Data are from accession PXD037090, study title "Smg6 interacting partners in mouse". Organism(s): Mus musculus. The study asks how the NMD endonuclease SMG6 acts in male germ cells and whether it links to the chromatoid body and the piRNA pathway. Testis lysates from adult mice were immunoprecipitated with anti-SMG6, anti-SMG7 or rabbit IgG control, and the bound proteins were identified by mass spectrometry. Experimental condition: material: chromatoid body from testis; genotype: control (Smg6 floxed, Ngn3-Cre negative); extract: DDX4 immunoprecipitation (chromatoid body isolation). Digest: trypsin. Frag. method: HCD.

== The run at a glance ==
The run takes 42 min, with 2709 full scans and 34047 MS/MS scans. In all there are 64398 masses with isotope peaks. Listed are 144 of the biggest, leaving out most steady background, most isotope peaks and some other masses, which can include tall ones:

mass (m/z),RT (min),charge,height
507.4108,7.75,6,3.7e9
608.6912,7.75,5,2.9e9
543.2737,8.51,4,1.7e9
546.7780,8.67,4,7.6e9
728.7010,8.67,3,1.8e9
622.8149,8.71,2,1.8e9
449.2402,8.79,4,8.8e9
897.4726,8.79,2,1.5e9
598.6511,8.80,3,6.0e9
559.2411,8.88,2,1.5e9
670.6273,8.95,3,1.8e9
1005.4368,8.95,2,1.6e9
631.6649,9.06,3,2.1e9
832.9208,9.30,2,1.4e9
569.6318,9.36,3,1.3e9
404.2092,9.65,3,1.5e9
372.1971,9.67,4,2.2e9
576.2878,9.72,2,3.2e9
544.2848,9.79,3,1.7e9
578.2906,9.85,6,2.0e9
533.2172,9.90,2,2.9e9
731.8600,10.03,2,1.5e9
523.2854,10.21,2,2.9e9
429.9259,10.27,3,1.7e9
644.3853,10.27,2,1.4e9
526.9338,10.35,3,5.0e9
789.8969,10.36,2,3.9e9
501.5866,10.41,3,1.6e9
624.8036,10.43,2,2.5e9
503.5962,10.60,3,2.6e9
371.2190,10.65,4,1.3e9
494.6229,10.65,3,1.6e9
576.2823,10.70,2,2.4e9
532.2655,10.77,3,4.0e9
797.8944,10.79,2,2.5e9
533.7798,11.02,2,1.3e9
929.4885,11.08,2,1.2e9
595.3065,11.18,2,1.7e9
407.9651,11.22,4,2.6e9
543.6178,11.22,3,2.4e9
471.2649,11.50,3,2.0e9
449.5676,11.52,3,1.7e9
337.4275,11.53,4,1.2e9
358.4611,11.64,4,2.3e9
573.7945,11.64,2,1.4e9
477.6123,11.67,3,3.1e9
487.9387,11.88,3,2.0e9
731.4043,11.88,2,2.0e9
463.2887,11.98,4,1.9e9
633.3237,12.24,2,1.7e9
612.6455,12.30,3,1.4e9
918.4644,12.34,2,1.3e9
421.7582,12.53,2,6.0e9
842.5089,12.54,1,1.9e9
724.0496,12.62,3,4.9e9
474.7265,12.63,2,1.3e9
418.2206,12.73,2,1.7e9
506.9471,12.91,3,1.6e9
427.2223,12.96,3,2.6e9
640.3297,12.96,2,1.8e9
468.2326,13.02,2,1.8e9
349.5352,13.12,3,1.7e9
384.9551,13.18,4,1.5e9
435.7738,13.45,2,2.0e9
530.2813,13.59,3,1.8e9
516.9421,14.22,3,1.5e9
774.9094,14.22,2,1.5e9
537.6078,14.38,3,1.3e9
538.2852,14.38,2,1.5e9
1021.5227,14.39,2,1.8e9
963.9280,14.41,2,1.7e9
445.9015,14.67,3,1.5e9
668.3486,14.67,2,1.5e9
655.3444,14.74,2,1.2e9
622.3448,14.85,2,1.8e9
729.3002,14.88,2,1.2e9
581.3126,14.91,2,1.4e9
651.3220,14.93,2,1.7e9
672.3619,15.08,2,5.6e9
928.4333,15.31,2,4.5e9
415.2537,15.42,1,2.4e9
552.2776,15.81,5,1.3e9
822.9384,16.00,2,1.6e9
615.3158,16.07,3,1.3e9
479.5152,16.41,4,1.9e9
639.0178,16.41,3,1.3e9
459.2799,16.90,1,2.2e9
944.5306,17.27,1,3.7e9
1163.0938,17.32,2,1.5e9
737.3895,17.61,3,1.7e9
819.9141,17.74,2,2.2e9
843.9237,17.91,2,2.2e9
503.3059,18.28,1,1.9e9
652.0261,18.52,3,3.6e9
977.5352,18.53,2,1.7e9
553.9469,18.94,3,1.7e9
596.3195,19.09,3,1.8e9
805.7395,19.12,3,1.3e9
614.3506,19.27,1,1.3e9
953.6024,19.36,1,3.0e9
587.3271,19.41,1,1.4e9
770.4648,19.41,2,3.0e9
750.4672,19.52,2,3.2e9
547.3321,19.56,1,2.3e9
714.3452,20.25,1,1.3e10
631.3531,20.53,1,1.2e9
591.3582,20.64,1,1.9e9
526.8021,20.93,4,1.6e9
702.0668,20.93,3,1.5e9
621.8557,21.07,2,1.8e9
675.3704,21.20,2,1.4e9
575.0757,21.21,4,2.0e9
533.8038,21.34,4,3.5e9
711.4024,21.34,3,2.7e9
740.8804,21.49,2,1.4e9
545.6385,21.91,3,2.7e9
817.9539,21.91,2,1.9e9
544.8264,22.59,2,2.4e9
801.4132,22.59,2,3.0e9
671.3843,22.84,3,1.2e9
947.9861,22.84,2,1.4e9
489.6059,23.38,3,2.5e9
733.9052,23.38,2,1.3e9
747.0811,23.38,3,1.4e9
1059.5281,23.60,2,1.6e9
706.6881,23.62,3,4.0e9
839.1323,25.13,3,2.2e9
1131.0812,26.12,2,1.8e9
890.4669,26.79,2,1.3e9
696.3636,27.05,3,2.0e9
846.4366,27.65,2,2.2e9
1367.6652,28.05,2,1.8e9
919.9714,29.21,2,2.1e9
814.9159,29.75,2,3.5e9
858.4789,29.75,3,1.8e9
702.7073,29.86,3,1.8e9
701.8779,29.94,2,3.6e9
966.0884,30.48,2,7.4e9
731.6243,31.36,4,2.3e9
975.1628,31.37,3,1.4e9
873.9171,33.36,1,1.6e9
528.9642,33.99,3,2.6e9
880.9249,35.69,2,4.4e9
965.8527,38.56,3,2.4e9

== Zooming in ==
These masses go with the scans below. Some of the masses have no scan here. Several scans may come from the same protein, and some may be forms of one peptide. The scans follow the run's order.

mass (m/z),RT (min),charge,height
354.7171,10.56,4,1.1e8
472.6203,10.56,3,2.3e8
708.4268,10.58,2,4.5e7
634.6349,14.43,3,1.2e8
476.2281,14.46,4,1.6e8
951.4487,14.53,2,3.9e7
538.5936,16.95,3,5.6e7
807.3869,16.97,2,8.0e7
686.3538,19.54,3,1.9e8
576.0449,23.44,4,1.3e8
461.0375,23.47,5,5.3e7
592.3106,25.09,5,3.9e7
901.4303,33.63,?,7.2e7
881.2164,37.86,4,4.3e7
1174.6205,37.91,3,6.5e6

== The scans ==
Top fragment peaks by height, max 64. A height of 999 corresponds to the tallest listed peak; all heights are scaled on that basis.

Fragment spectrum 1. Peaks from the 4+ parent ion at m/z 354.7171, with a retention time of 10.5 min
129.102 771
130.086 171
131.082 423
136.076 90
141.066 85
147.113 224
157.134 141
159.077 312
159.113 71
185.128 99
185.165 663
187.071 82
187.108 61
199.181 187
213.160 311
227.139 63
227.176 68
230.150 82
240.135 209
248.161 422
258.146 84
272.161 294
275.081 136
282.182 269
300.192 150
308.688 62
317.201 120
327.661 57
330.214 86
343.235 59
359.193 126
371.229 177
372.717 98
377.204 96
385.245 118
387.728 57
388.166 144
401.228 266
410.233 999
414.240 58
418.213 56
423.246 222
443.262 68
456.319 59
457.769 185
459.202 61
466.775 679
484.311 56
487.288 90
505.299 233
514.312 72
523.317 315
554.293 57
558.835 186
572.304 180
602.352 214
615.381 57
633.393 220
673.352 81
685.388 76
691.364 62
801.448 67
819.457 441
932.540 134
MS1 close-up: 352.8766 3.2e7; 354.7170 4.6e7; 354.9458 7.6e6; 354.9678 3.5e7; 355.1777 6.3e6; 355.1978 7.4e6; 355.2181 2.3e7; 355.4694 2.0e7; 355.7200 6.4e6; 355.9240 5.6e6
Annotated peaks:
- y1, 147.11
- y2, 248.16
- y3, 377.20
- y4, 505.30
- y5, 633.39
- y5++, 317.20
- y7, 819.46
- y7++, 410.23
- y8, 932.54
- y8++, 466.78
- y9++, 523.32
- y10++, 558.84
- y11++, 602.35
- b2, 213.16
- b3, 300.19
- b4, 371.23
- b5, 484.31
- y1-H2O, 129.10
- y1-NH3, 130.09
- y2-H2O, 230.15
- y3-H2O, 359.19
- y4-H2O, 487.29
- y5-H2O, 615.38
- y5-NH3++, 308.69
- y6-H2O++, 372.72
- y7-H2O, 801.45
- y7-H2O++, 401.23
- y8-H2O++, 457.77
- y9-H2O++, 514.31
- b3-H2O, 282.18
- a2, 185.17
- a4, 343.24
- a5, 456.32
- int. SA-CO, 131.08
- int. SA-H2O, 141.07
- int. AL-CO, 157.13
- int. SA, 159.08
- int. VS-CO, 159.11
- int. AL, 185.13
- int. GE, 187.07
- int. VS, 187.11
- int. LL-CO, 199.18
- int. LL, 227.18
- int. EK-H2O, 240.14
- int. EK, 258.15
- int. SAL, 272.16
- int. SALL, 385.25
- int. GEKK, 443.26
Best hit: LVSALLGEKKETK
Certainty: almost certain
Protein: A-kinase anchor protein 4 (Akap4, Q60662)

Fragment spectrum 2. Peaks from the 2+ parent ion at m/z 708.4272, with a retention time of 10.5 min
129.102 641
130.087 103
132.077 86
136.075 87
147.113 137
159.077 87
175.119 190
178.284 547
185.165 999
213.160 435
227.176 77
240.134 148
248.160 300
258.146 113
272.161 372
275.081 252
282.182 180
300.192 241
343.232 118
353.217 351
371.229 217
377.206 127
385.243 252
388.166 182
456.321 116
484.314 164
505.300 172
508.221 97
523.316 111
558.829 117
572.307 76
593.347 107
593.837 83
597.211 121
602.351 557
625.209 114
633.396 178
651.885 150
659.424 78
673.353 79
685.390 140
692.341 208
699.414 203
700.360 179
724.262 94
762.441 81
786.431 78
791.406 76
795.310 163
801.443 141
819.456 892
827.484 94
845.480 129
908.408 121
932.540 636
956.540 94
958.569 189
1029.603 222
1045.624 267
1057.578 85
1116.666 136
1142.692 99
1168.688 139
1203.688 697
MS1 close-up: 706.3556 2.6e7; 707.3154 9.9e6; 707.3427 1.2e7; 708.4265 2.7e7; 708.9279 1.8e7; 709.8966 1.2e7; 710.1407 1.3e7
The same neutral mass as scan 1, in a different charge state and at about the same time. The peaks in common include scan 1's y3, y4, y5, y7, y8, y9++, y10++ and y11++.
Annotated peaks:
- y1, 147.11
- y2, 248.16
- y3, 377.21
- y4, 505.30
- y5, 633.40
- y6, 762.44
- y7, 819.46
- y8, 932.54
- y9, 1045.62
- y9++, 523.32
- y10, 1116.67
- y10++, 558.83
- y11, 1203.69
- y11++, 602.35
- y12++, 651.89
- b2, 213.16
- b3, 300.19
- b4, 371.23
- b5, 484.31
- b11, 1168.69
- y1-H2O, 129.10
- y1-NH3, 130.09
- y7-H2O, 801.44
- y11-H2O++, 593.35
- y11-NH3++, 593.84
- b3-H2O, 282.18
- b4-H2O, 353.22
- a2, 185.17
- a4, 343.23
- a5, 456.32
- prec-H2O++, 699.41
- int. SA, 159.08
- int. LL, 227.18
- int. EK-H2O, 240.13
- int. EK, 258.15
- int. SAL, 272.16
- int. SALL, 385.24
Best hit: LVSALLGEKKETK
Certainty: almost certain
Protein: A-kinase anchor protein 4 (Akap4, Q60662)

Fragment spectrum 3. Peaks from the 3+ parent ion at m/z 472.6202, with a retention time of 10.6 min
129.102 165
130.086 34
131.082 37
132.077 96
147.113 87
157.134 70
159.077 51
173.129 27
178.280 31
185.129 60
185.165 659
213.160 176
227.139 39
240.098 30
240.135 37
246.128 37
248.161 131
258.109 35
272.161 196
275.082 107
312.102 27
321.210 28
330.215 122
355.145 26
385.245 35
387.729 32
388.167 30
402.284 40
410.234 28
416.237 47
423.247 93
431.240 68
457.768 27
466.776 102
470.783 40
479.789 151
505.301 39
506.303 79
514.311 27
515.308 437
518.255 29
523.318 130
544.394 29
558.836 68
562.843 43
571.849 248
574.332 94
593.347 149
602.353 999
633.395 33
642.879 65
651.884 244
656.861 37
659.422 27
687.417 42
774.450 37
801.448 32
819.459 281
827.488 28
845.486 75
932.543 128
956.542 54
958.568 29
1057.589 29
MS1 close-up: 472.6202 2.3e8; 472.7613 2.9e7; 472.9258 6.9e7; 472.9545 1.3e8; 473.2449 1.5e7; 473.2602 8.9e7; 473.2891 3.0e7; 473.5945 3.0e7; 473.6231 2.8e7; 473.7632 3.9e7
Same neutral mass as scan 1, at another charge and at about the same time. The peaks in common include that scan's y5, y7, y7++, y8, y8++, y9++, y10++ and y11++.
Annotated peaks:
- y1, 147.11
- y2, 248.16
- y4, 505.30
- y5, 633.40
- y7, 819.46
- y7++, 410.23
- y8, 932.54
- y8++, 466.78
- y9++, 523.32
- y10++, 558.84
- y11++, 602.35
- y12++, 651.88
- b2, 213.16
- y1-H2O, 129.10
- y1-NH3, 130.09
- y7-H2O, 801.45
- y8-H2O++, 457.77
- y9-H2O++, 514.31
- y11-H2O++, 593.35
- y12-H2O++, 642.88
- a2, 185.17
- int. SA-CO, 131.08
- int. AL-CO, 157.13
- int. SA, 159.08
- int. AL, 185.13
- int. SAL, 272.16
- int. SALL, 385.25
Best hit: LVSALLGEKKETK
Certainty: almost certain
Protein: A-kinase anchor protein 4 (Akap4, Q60662)
Likely also present: NC[+57.0215]LALADDRKLK (3+, m/z 472.93): b2 275.08, b3 388.17, y4 544.39, y5 659.42, y6 774.45, y7 845.49, y8 958.57

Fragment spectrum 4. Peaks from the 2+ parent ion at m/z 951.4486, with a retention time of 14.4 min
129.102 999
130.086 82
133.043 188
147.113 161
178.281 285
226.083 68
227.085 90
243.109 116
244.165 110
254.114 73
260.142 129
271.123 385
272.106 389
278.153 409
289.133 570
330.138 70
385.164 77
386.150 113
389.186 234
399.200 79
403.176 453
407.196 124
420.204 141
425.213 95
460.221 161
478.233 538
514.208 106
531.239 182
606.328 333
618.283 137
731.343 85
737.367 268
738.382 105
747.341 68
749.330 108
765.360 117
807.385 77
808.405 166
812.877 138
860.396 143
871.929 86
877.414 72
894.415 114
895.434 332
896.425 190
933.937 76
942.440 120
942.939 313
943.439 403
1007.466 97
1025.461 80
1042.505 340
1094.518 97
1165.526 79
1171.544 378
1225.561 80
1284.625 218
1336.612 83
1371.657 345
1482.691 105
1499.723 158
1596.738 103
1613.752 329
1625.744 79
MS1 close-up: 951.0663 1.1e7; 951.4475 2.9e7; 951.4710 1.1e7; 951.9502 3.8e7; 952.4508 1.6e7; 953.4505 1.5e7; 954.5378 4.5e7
Annotated peaks:
- y1, 147.11
- y2, 278.15
- y3, 407.20
- y4, 478.23
- y5, 606.33
- y6, 737.37
- y7, 808.41
- y8, 895.43
- y9, 1042.51
- y10, 1171.54
- y11, 1284.63
- y12, 1371.66
- y13, 1499.72
- y14, 1613.75
- y14++, 807.39
- b2, 289.13
- b3, 403.18
- b4, 531.24
- b6, 731.34
- b7, 860.40
- b8, 1007.47
- b10, 1165.53
- b14++, 812.88
- y1-H2O, 129.10
- y1-NH3, 130.09
- y2-H2O, 260.14
- y3-H2O, 389.19
- y4-H2O, 460.22
- y13-NH3, 1482.69
- y14-NH3, 1596.74
- b2-H2O, 271.12
- b2-NH3, 272.11
- b3-H2O, 385.16
- b3-NH3, 386.15
- b4-NH3, 514.21
- a1, 133.04
- prec-H2O++, 942.44
- prec-NH3++, 942.94
- int. NQ, 243.11
- int. NQS, 330.14
- prec-NH3++ iso1, 943.44
Best hit: C[+57.0215]KNQSLEFSAMKAEMK
Certainty: almost certain
Protein: A-kinase anchor protein 4 (Akap4, Q60662)

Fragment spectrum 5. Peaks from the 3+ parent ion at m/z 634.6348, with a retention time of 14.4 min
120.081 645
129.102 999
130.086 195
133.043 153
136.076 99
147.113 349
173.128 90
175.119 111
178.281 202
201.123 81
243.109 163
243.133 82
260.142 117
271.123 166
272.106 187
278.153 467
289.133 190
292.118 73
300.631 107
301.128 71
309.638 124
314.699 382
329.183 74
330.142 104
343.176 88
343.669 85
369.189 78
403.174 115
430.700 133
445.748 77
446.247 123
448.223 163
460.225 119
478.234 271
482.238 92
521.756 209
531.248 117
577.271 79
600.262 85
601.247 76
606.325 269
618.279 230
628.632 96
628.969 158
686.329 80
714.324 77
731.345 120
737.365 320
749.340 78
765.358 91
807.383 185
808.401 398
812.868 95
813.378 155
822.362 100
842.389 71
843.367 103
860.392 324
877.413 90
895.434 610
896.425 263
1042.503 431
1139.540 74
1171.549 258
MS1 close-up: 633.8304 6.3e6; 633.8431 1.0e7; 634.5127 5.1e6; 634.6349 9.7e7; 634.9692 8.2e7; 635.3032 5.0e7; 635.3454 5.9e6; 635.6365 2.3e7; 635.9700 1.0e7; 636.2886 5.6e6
The same neutral mass as scan 4, at another charge and at about the same time. Recurring here: that scan's y4, y5, y6, y7, y8, y9, y10 and y14++.
Annotated peaks:
- y1, 147.11
- y2, 278.15
- y4, 478.23
- y5, 606.33
- y6, 737.37
- y6++, 369.19
- y7, 808.40
- y8, 895.43
- y8++, 448.22
- y9, 1042.50
- y9++, 521.76
- y10, 1171.55
- y12++, 686.33
- y14++, 807.38
- b2, 289.13
- b3, 403.17
- b5++, 309.64
- b6, 731.35
- b7, 860.39
- b7++, 430.70
- b14++, 812.87
- y1-H2O, 129.10
- y1-NH3, 130.09
- y2-H2O, 260.14
- y4-H2O, 460.23
- y8-H2O, 877.41
- y10-H2O++, 577.27
- b2-H2O, 271.12
- b2-NH3, 272.11
- b5-H2O, 600.26
- b5-NH3, 601.25
- b5-H2O++, 300.63
- b5-NH3++, 301.13
- b6-NH3, 714.32
- b7-H2O, 842.39
- b7-NH3, 843.37
- a1, 133.04
- prec-H2O+++, 628.63
- prec-NH3+++, 628.97
- int. SL-CO, 173.13
- int. SL, 201.12
- int. NQ, 243.11
- int. LE, 243.13
- int. QSL, 329.18
- int. NQS, 330.14
- imm F, 120.08
Best hit: C[+57.0215]KNQSLEFSAMKAEMK
Certainty: almost certain
Protein: A-kinase anchor protein 4 (Akap4, Q60662)

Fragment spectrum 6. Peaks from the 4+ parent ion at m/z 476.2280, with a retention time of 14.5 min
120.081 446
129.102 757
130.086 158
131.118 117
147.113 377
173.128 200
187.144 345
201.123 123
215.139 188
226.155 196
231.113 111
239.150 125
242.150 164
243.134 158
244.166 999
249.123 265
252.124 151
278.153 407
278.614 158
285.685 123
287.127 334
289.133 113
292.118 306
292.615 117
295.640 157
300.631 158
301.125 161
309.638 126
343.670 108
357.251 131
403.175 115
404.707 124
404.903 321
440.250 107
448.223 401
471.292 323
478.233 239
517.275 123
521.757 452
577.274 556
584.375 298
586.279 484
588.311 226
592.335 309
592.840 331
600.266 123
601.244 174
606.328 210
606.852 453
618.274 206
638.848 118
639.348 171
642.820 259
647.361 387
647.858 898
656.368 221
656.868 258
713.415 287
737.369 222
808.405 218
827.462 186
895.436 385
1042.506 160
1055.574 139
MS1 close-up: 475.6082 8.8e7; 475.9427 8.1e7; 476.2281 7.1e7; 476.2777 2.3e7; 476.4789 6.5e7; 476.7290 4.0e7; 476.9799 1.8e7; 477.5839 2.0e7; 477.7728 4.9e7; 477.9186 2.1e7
The same neutral mass as scan 4, at another charge and at about the same time. The peaks in common include that scan's y1, y2, y4, y5, y6, y7, y8 and y9.
Annotated peaks:
- y1, 147.11
- y2, 278.15
- y4, 478.23
- y5, 606.33
- y6, 737.37
- y7, 808.41
- y7++, 404.71
- y8, 895.44
- y8++, 448.22
- y9, 1042.51
- y9++, 521.76
- y10++, 586.28
- y11++, 642.82
- b2, 289.13
- b3, 403.18
- b5++, 309.64
- y1-H2O, 129.10
- y1-NH3, 130.09
- y10-H2O++, 577.27
- b5-NH3, 601.24
- b5-H2O++, 300.63
- b5-NH3++, 301.13
- imm F, 120.08
Best hit: C[+57.0215]KNQSLEFSAMKAEMK
Certainty: almost certain
Protein: A-kinase anchor protein 4 (Akap4, Q60662)
Likely also present: IQKDINELNLPK (3+, m/z 475.61): b2 242.15, y2 244.17, y3 357.25, y4 471.29, y5 584.38, y6 713.42, y7 827.46, y9 1055.57

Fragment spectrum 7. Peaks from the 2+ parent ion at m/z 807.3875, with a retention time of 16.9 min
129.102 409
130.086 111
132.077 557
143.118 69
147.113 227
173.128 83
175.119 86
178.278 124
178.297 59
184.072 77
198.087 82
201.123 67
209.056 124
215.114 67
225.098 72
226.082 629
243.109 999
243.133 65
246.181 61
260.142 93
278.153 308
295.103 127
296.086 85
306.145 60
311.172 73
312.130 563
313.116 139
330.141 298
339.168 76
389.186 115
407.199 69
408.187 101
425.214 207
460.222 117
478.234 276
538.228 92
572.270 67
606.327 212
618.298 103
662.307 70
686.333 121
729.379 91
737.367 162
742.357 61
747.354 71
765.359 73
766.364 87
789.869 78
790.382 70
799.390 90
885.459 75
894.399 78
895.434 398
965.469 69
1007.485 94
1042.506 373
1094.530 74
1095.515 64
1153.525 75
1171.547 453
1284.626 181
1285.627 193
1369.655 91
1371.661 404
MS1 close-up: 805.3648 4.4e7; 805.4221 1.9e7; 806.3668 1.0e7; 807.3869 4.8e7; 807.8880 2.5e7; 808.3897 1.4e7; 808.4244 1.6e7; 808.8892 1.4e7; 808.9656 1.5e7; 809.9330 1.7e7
Relative to scan 5, the neutral mass is about 288.12 Da lighter. Recurring here: scan 5's y2, y4, y5, y6, y8, y9, y10 and y12++. Moved by the same mass: scan 5's b7 to 572.27 (b5 here).
Annotated peaks:
- y1, 147.11
- y2, 278.15
- y3, 407.20
- y4, 478.23
- y5, 606.33
- y6, 737.37
- y8, 895.43
- y9, 1042.51
- y10, 1171.55
- y11, 1284.63
- y12, 1371.66
- y12++, 686.33
- b2, 243.11
- b3, 330.14
- b5, 572.27
- y1-H2O, 129.10
- y1-NH3, 130.09
- y2-H2O, 260.14
- y3-H2O, 389.19
- y4-H2O, 460.22
- y10-H2O, 1153.53
- b2-H2O, 225.10
- b2-NH3, 226.08
- b3-H2O, 312.13
- b3-NH3, 313.12
- b4-H2O, 425.21
- a2, 215.11
- int. SL-CO, 173.13
- int. SL, 201.12
- int. LE, 243.13
- int. FSA, 306.15
- y11 iso1, 1285.63
Best hit: NQSLEFSAMKAEMK
Certainty: almost certain
Protein: A-kinase anchor protein 4 (Akap4, Q60662)

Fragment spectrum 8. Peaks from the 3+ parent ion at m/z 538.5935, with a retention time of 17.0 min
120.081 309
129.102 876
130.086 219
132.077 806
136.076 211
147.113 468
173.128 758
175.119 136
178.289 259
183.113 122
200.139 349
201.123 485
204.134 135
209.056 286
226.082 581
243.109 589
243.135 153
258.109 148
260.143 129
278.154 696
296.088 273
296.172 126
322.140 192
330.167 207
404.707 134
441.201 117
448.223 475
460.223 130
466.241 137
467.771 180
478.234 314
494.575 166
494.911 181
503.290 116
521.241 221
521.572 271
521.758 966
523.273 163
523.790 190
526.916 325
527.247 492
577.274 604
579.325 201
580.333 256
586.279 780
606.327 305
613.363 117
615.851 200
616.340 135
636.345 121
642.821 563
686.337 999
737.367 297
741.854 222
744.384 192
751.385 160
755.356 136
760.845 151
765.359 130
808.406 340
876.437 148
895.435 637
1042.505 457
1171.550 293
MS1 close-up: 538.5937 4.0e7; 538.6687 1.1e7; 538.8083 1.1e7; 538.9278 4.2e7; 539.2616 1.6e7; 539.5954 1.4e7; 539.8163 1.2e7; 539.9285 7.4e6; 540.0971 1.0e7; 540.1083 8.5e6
The same neutral mass as scan 7, at another charge and at about the same time. The peaks in common include that scan's y2, y4, y5, y6, y8, y9, y10 and y12++.
Annotated peaks:
- y1, 147.11
- y2, 278.15
- y4, 478.23
- y5, 606.33
- y6, 737.37
- y7, 808.41
- y7++, 404.71
- y8, 895.44
- y8++, 448.22
- y9, 1042.51
- y9++, 521.76
- y10, 1171.55
- y10++, 586.28
- y11++, 642.82
- y12++, 686.34
- b2, 243.11
- y1-H2O, 129.10
- y1-NH3, 130.09
- y2-H2O, 260.14
- y4-H2O, 460.22
- y10-H2O++, 577.27
- y13-NH3++, 741.85
- b2-NH3, 226.08
- int. SL-CO, 173.13
- int. SL-H2O, 183.11
- int. KA, 200.14
- int. SL, 201.12
- int. LE, 243.14
- int. SLE, 330.17
- imm F, 120.08
Best hit: NQSLEFSAMKAEMK
Certainty: almost certain
Protein: A-kinase anchor protein 4 (Akap4, Q60662)

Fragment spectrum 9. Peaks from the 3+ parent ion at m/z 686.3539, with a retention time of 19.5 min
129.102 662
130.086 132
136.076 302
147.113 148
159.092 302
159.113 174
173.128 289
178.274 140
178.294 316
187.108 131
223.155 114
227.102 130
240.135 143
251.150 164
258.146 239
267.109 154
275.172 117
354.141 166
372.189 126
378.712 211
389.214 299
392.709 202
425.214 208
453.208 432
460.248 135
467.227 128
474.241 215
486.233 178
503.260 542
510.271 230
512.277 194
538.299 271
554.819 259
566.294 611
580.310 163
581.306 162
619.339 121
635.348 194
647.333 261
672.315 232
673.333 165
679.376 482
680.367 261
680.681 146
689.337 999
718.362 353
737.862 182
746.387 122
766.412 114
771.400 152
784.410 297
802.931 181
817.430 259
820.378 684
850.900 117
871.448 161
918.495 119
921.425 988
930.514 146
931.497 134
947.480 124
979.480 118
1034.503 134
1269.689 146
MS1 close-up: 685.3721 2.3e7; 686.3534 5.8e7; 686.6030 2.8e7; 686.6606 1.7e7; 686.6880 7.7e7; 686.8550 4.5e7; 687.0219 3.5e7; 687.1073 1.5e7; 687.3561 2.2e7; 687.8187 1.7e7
Annotated peaks:
- y1, 147.11
- y2, 275.17
- y3, 389.21
- y4, 503.26
- y5, 689.34
- y6, 820.38
- y7, 921.43
- y8, 1034.50
- y12++, 746.39
- y13++, 802.93
- y14++, 871.45
- y14+++, 581.31
- y16++, 979.48
- b2, 187.11
- b4, 453.21
- b5, 566.29
- b6, 679.38
- b9++, 512.28
- b11++, 619.34
- y1-H2O, 129.10
- y1-NH3, 130.09
- y2-NH3, 258.15
- y3-NH3, 372.19
- y4-NH3, 486.23
- y5-NH3, 672.32
- y12-NH3++, 737.86
- b8-H2O, 918.50
- b8-NH3++, 460.25
- a2, 159.11
- a4, 425.21
- a5, 538.30
- prec-NH3+++, 680.68
- int. HI-CO, 223.16
- int. HI, 251.15
- int. EH, 267.11
- int. SEH, 354.14
- int. SEHI, 467.23
- imm W, 159.09
Best hit: VSEHILKESLTMWNNQK
Certainty: almost certain
Protein: A-kinase anchor protein 4 (Akap4, Q60662)

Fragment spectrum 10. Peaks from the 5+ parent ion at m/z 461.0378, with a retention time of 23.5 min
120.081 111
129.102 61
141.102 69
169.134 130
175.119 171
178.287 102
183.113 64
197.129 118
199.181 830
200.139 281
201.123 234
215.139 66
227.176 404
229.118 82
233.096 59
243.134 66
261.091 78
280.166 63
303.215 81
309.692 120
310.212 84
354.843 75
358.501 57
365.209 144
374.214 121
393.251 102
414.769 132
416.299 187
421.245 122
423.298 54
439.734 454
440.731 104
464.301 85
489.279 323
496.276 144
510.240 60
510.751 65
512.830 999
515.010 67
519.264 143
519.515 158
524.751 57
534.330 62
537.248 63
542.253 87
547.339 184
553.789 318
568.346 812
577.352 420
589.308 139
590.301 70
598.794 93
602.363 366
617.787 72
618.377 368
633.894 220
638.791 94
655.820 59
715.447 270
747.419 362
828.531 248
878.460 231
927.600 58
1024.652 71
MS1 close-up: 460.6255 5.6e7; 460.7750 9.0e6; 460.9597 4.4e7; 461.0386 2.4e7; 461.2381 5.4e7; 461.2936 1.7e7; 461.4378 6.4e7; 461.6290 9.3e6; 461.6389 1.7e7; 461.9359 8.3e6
Annotated peaks:
- y1, 175.12
- y2, 303.22
- y3, 416.30
- y4, 547.34
- y5, 618.38
- y5++, 309.69
- y6, 747.42
- y6++, 374.21
- y7, 878.46
- y7++, 439.73
- y8++, 496.28
- y9++, 553.79
- y10++, 589.31
- b12++, 655.82
- y6-H2O++, 365.21
- a2, 200.14
- imm F, 120.08
Best hit: NLFNHGKQNAADIMEAMLKR
Certainty: almost certain
Protein: A-kinase anchor protein 4 (Akap4, Q60662)
Likely also present: LLEPVLLLGKER (3+, m/z 460.63): b2 227.18, y4 489.28, y5 602.36, y6 715.45, y7 828.53, y8 927.60, y9 1024.65

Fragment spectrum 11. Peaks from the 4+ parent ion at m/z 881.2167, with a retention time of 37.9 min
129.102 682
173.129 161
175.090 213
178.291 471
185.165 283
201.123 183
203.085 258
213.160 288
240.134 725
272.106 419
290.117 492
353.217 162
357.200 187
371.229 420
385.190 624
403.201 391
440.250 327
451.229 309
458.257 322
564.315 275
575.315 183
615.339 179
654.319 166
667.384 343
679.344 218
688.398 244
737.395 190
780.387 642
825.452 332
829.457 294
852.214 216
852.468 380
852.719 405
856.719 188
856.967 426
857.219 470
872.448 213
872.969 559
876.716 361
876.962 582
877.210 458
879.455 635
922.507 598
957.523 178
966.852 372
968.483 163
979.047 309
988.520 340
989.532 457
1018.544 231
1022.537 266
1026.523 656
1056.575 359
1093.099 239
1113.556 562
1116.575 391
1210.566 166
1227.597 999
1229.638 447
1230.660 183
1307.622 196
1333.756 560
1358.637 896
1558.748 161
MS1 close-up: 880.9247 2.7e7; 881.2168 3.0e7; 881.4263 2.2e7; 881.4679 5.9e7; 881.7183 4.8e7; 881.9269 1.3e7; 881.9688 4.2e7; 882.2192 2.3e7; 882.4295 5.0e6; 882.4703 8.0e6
Annotated peaks:
- y5, 575.32
- y6, 688.40
- y7, 825.45
- y8, 988.52
- y9, 1116.58
- y10++, 615.34
- y12++, 737.40
- y14++, 829.46
- y15++, 872.97
- y16++, 922.51
- y17++, 979.05
- y19++, 1093.10
- b3, 371.23
- b4, 458.26
- b18++, 968.48
- y1-H2O, 129.10
- y2-NH3, 201.12
- b2-H2O, 240.13
- b3-H2O, 353.22
- b4-H2O, 440.25
- prec-H3PO4++++, 856.72
- prec-H2O++++, 876.72
- prec-NH3++++, 876.96
- int. SALM, 403.20
- prec-H3PO4++++ iso1, 856.97
- prec-H3PO4++++ iso2, 857.22
- prec-NH3++++ iso1, 877.21
Best hit: EKISPSTDS[+79.9663]LAKDLIVSALMLIQYHLTQQAK
Certainty: about even
Other candidates: EKISPS[+79.9663]TDSLAKDLIVSALMLIQYHLTQQAK - less likely; EKIS[+79.9663]PSTDSLAKDLIVSALMLIQYHLTQQAK - less likely; EKISPST[+79.9663]DSLAKDLIVSALMLIQYHLTQQAK - less likely
Protein: A-kinase anchor protein 4 (Akap4, Q60662)

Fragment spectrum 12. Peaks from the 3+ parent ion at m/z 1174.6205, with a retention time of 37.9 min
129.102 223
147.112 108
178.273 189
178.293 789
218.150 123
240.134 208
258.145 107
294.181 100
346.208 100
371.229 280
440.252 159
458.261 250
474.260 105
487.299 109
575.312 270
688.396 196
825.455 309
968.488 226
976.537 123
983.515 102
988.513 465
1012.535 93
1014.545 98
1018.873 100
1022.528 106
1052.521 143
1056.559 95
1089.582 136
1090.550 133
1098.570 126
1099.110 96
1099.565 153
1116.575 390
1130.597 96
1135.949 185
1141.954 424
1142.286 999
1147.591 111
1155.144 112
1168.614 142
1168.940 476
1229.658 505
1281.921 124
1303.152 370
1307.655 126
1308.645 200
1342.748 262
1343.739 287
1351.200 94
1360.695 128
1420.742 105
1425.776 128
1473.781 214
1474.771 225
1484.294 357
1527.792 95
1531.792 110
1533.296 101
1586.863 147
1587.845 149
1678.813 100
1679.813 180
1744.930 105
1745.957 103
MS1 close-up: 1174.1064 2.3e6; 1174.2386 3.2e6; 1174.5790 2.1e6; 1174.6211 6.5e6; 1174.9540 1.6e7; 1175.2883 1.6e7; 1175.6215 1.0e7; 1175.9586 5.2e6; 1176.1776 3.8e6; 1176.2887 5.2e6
Annotated peaks:
- y1, 147.11
- y2, 218.15
- y3, 346.21
- y4, 474.26
- y5, 575.31
- y6, 688.40
- y7, 825.46
- y8, 988.51
- y9, 1116.58
- y10, 1229.66
- y11, 1342.75
- y12, 1473.78
- y13, 1586.86
- y15, 1744.93
- b2, 258.15
- b3, 371.23
- b4, 458.26
- b15, 1678.81
- b18++, 968.49
- b20++, 1090.55
- y1-H2O, 129.10
- y9-H2O, 1098.57
- y9-NH3, 1099.57
- b2-H2O, 240.13
- b4-H2O, 440.25
- prec-H3PO4+++, 1141.95
- prec-H2O+++, 1168.61
- prec-NH3+++, 1168.94
- prec-H3PO4+++ iso1, 1142.29
- b15 iso1, 1679.81
Best hit: EKISPS[+79.9663]TDSLAKDLIVSALMLIQYHLTQQAK
Certainty: less likely
Other candidates: EKISPSTDS[+79.9663]LAKDLIVSALMLIQYHLTQQAK - less likely; EKIS[+79.9663]PSTDSLAKDLIVSALMLIQYHLTQQAK - less likely; EKISPST[+79.9663]DSLAKDLIVSALMLIQYHLTQQAK - less likely
Protein: A-kinase anchor protein 4 (Akap4, Q60662)

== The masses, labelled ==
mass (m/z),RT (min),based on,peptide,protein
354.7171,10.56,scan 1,LVSALLGEKKETK,Akap4
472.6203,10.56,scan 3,LVSALLGEKKETK,Akap4
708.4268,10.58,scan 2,LVSALLGEKKETK,Akap4
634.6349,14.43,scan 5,C[+57.0215]KNQSLEFSAMKAEMK,Akap4
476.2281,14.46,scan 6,C[+57.0215]KNQSLEFSAMKAEMK,Akap4
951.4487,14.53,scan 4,C[+57.0215]KNQSLEFSAMKAEMK,Akap4
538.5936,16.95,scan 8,NQSLEFSAMKAEMK,Akap4
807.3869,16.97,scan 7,NQSLEFSAMKAEMK,Akap4
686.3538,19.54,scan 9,VSEHILKESLTMWNNQK,Akap4
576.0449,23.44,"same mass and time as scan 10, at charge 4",NLFNHGKQNAADIMEAMLKR,Akap4
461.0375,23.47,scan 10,NLFNHGKQNAADIMEAMLKR,Akap4
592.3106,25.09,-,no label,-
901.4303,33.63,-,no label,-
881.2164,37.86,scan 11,EKISPSTDS[+79.9663]LAKDLIVSALMLIQYHLTQQAK (site uncertain),Akap4
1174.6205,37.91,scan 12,EKISPS[+79.9663]TDSLAKDLIVSALMLIQYHLTQQAK (site uncertain),Akap4

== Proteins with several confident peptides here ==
- Scans 1, 2, 3, 4, 5, 6, 7, 8, 9, 10, 11 and 12: 6 peptides of A-kinase anchor protein 4 (Akap4, Q60662). These scans cover residues 409-441, 459-474, 496-512 and 533-563 of its 849 residues.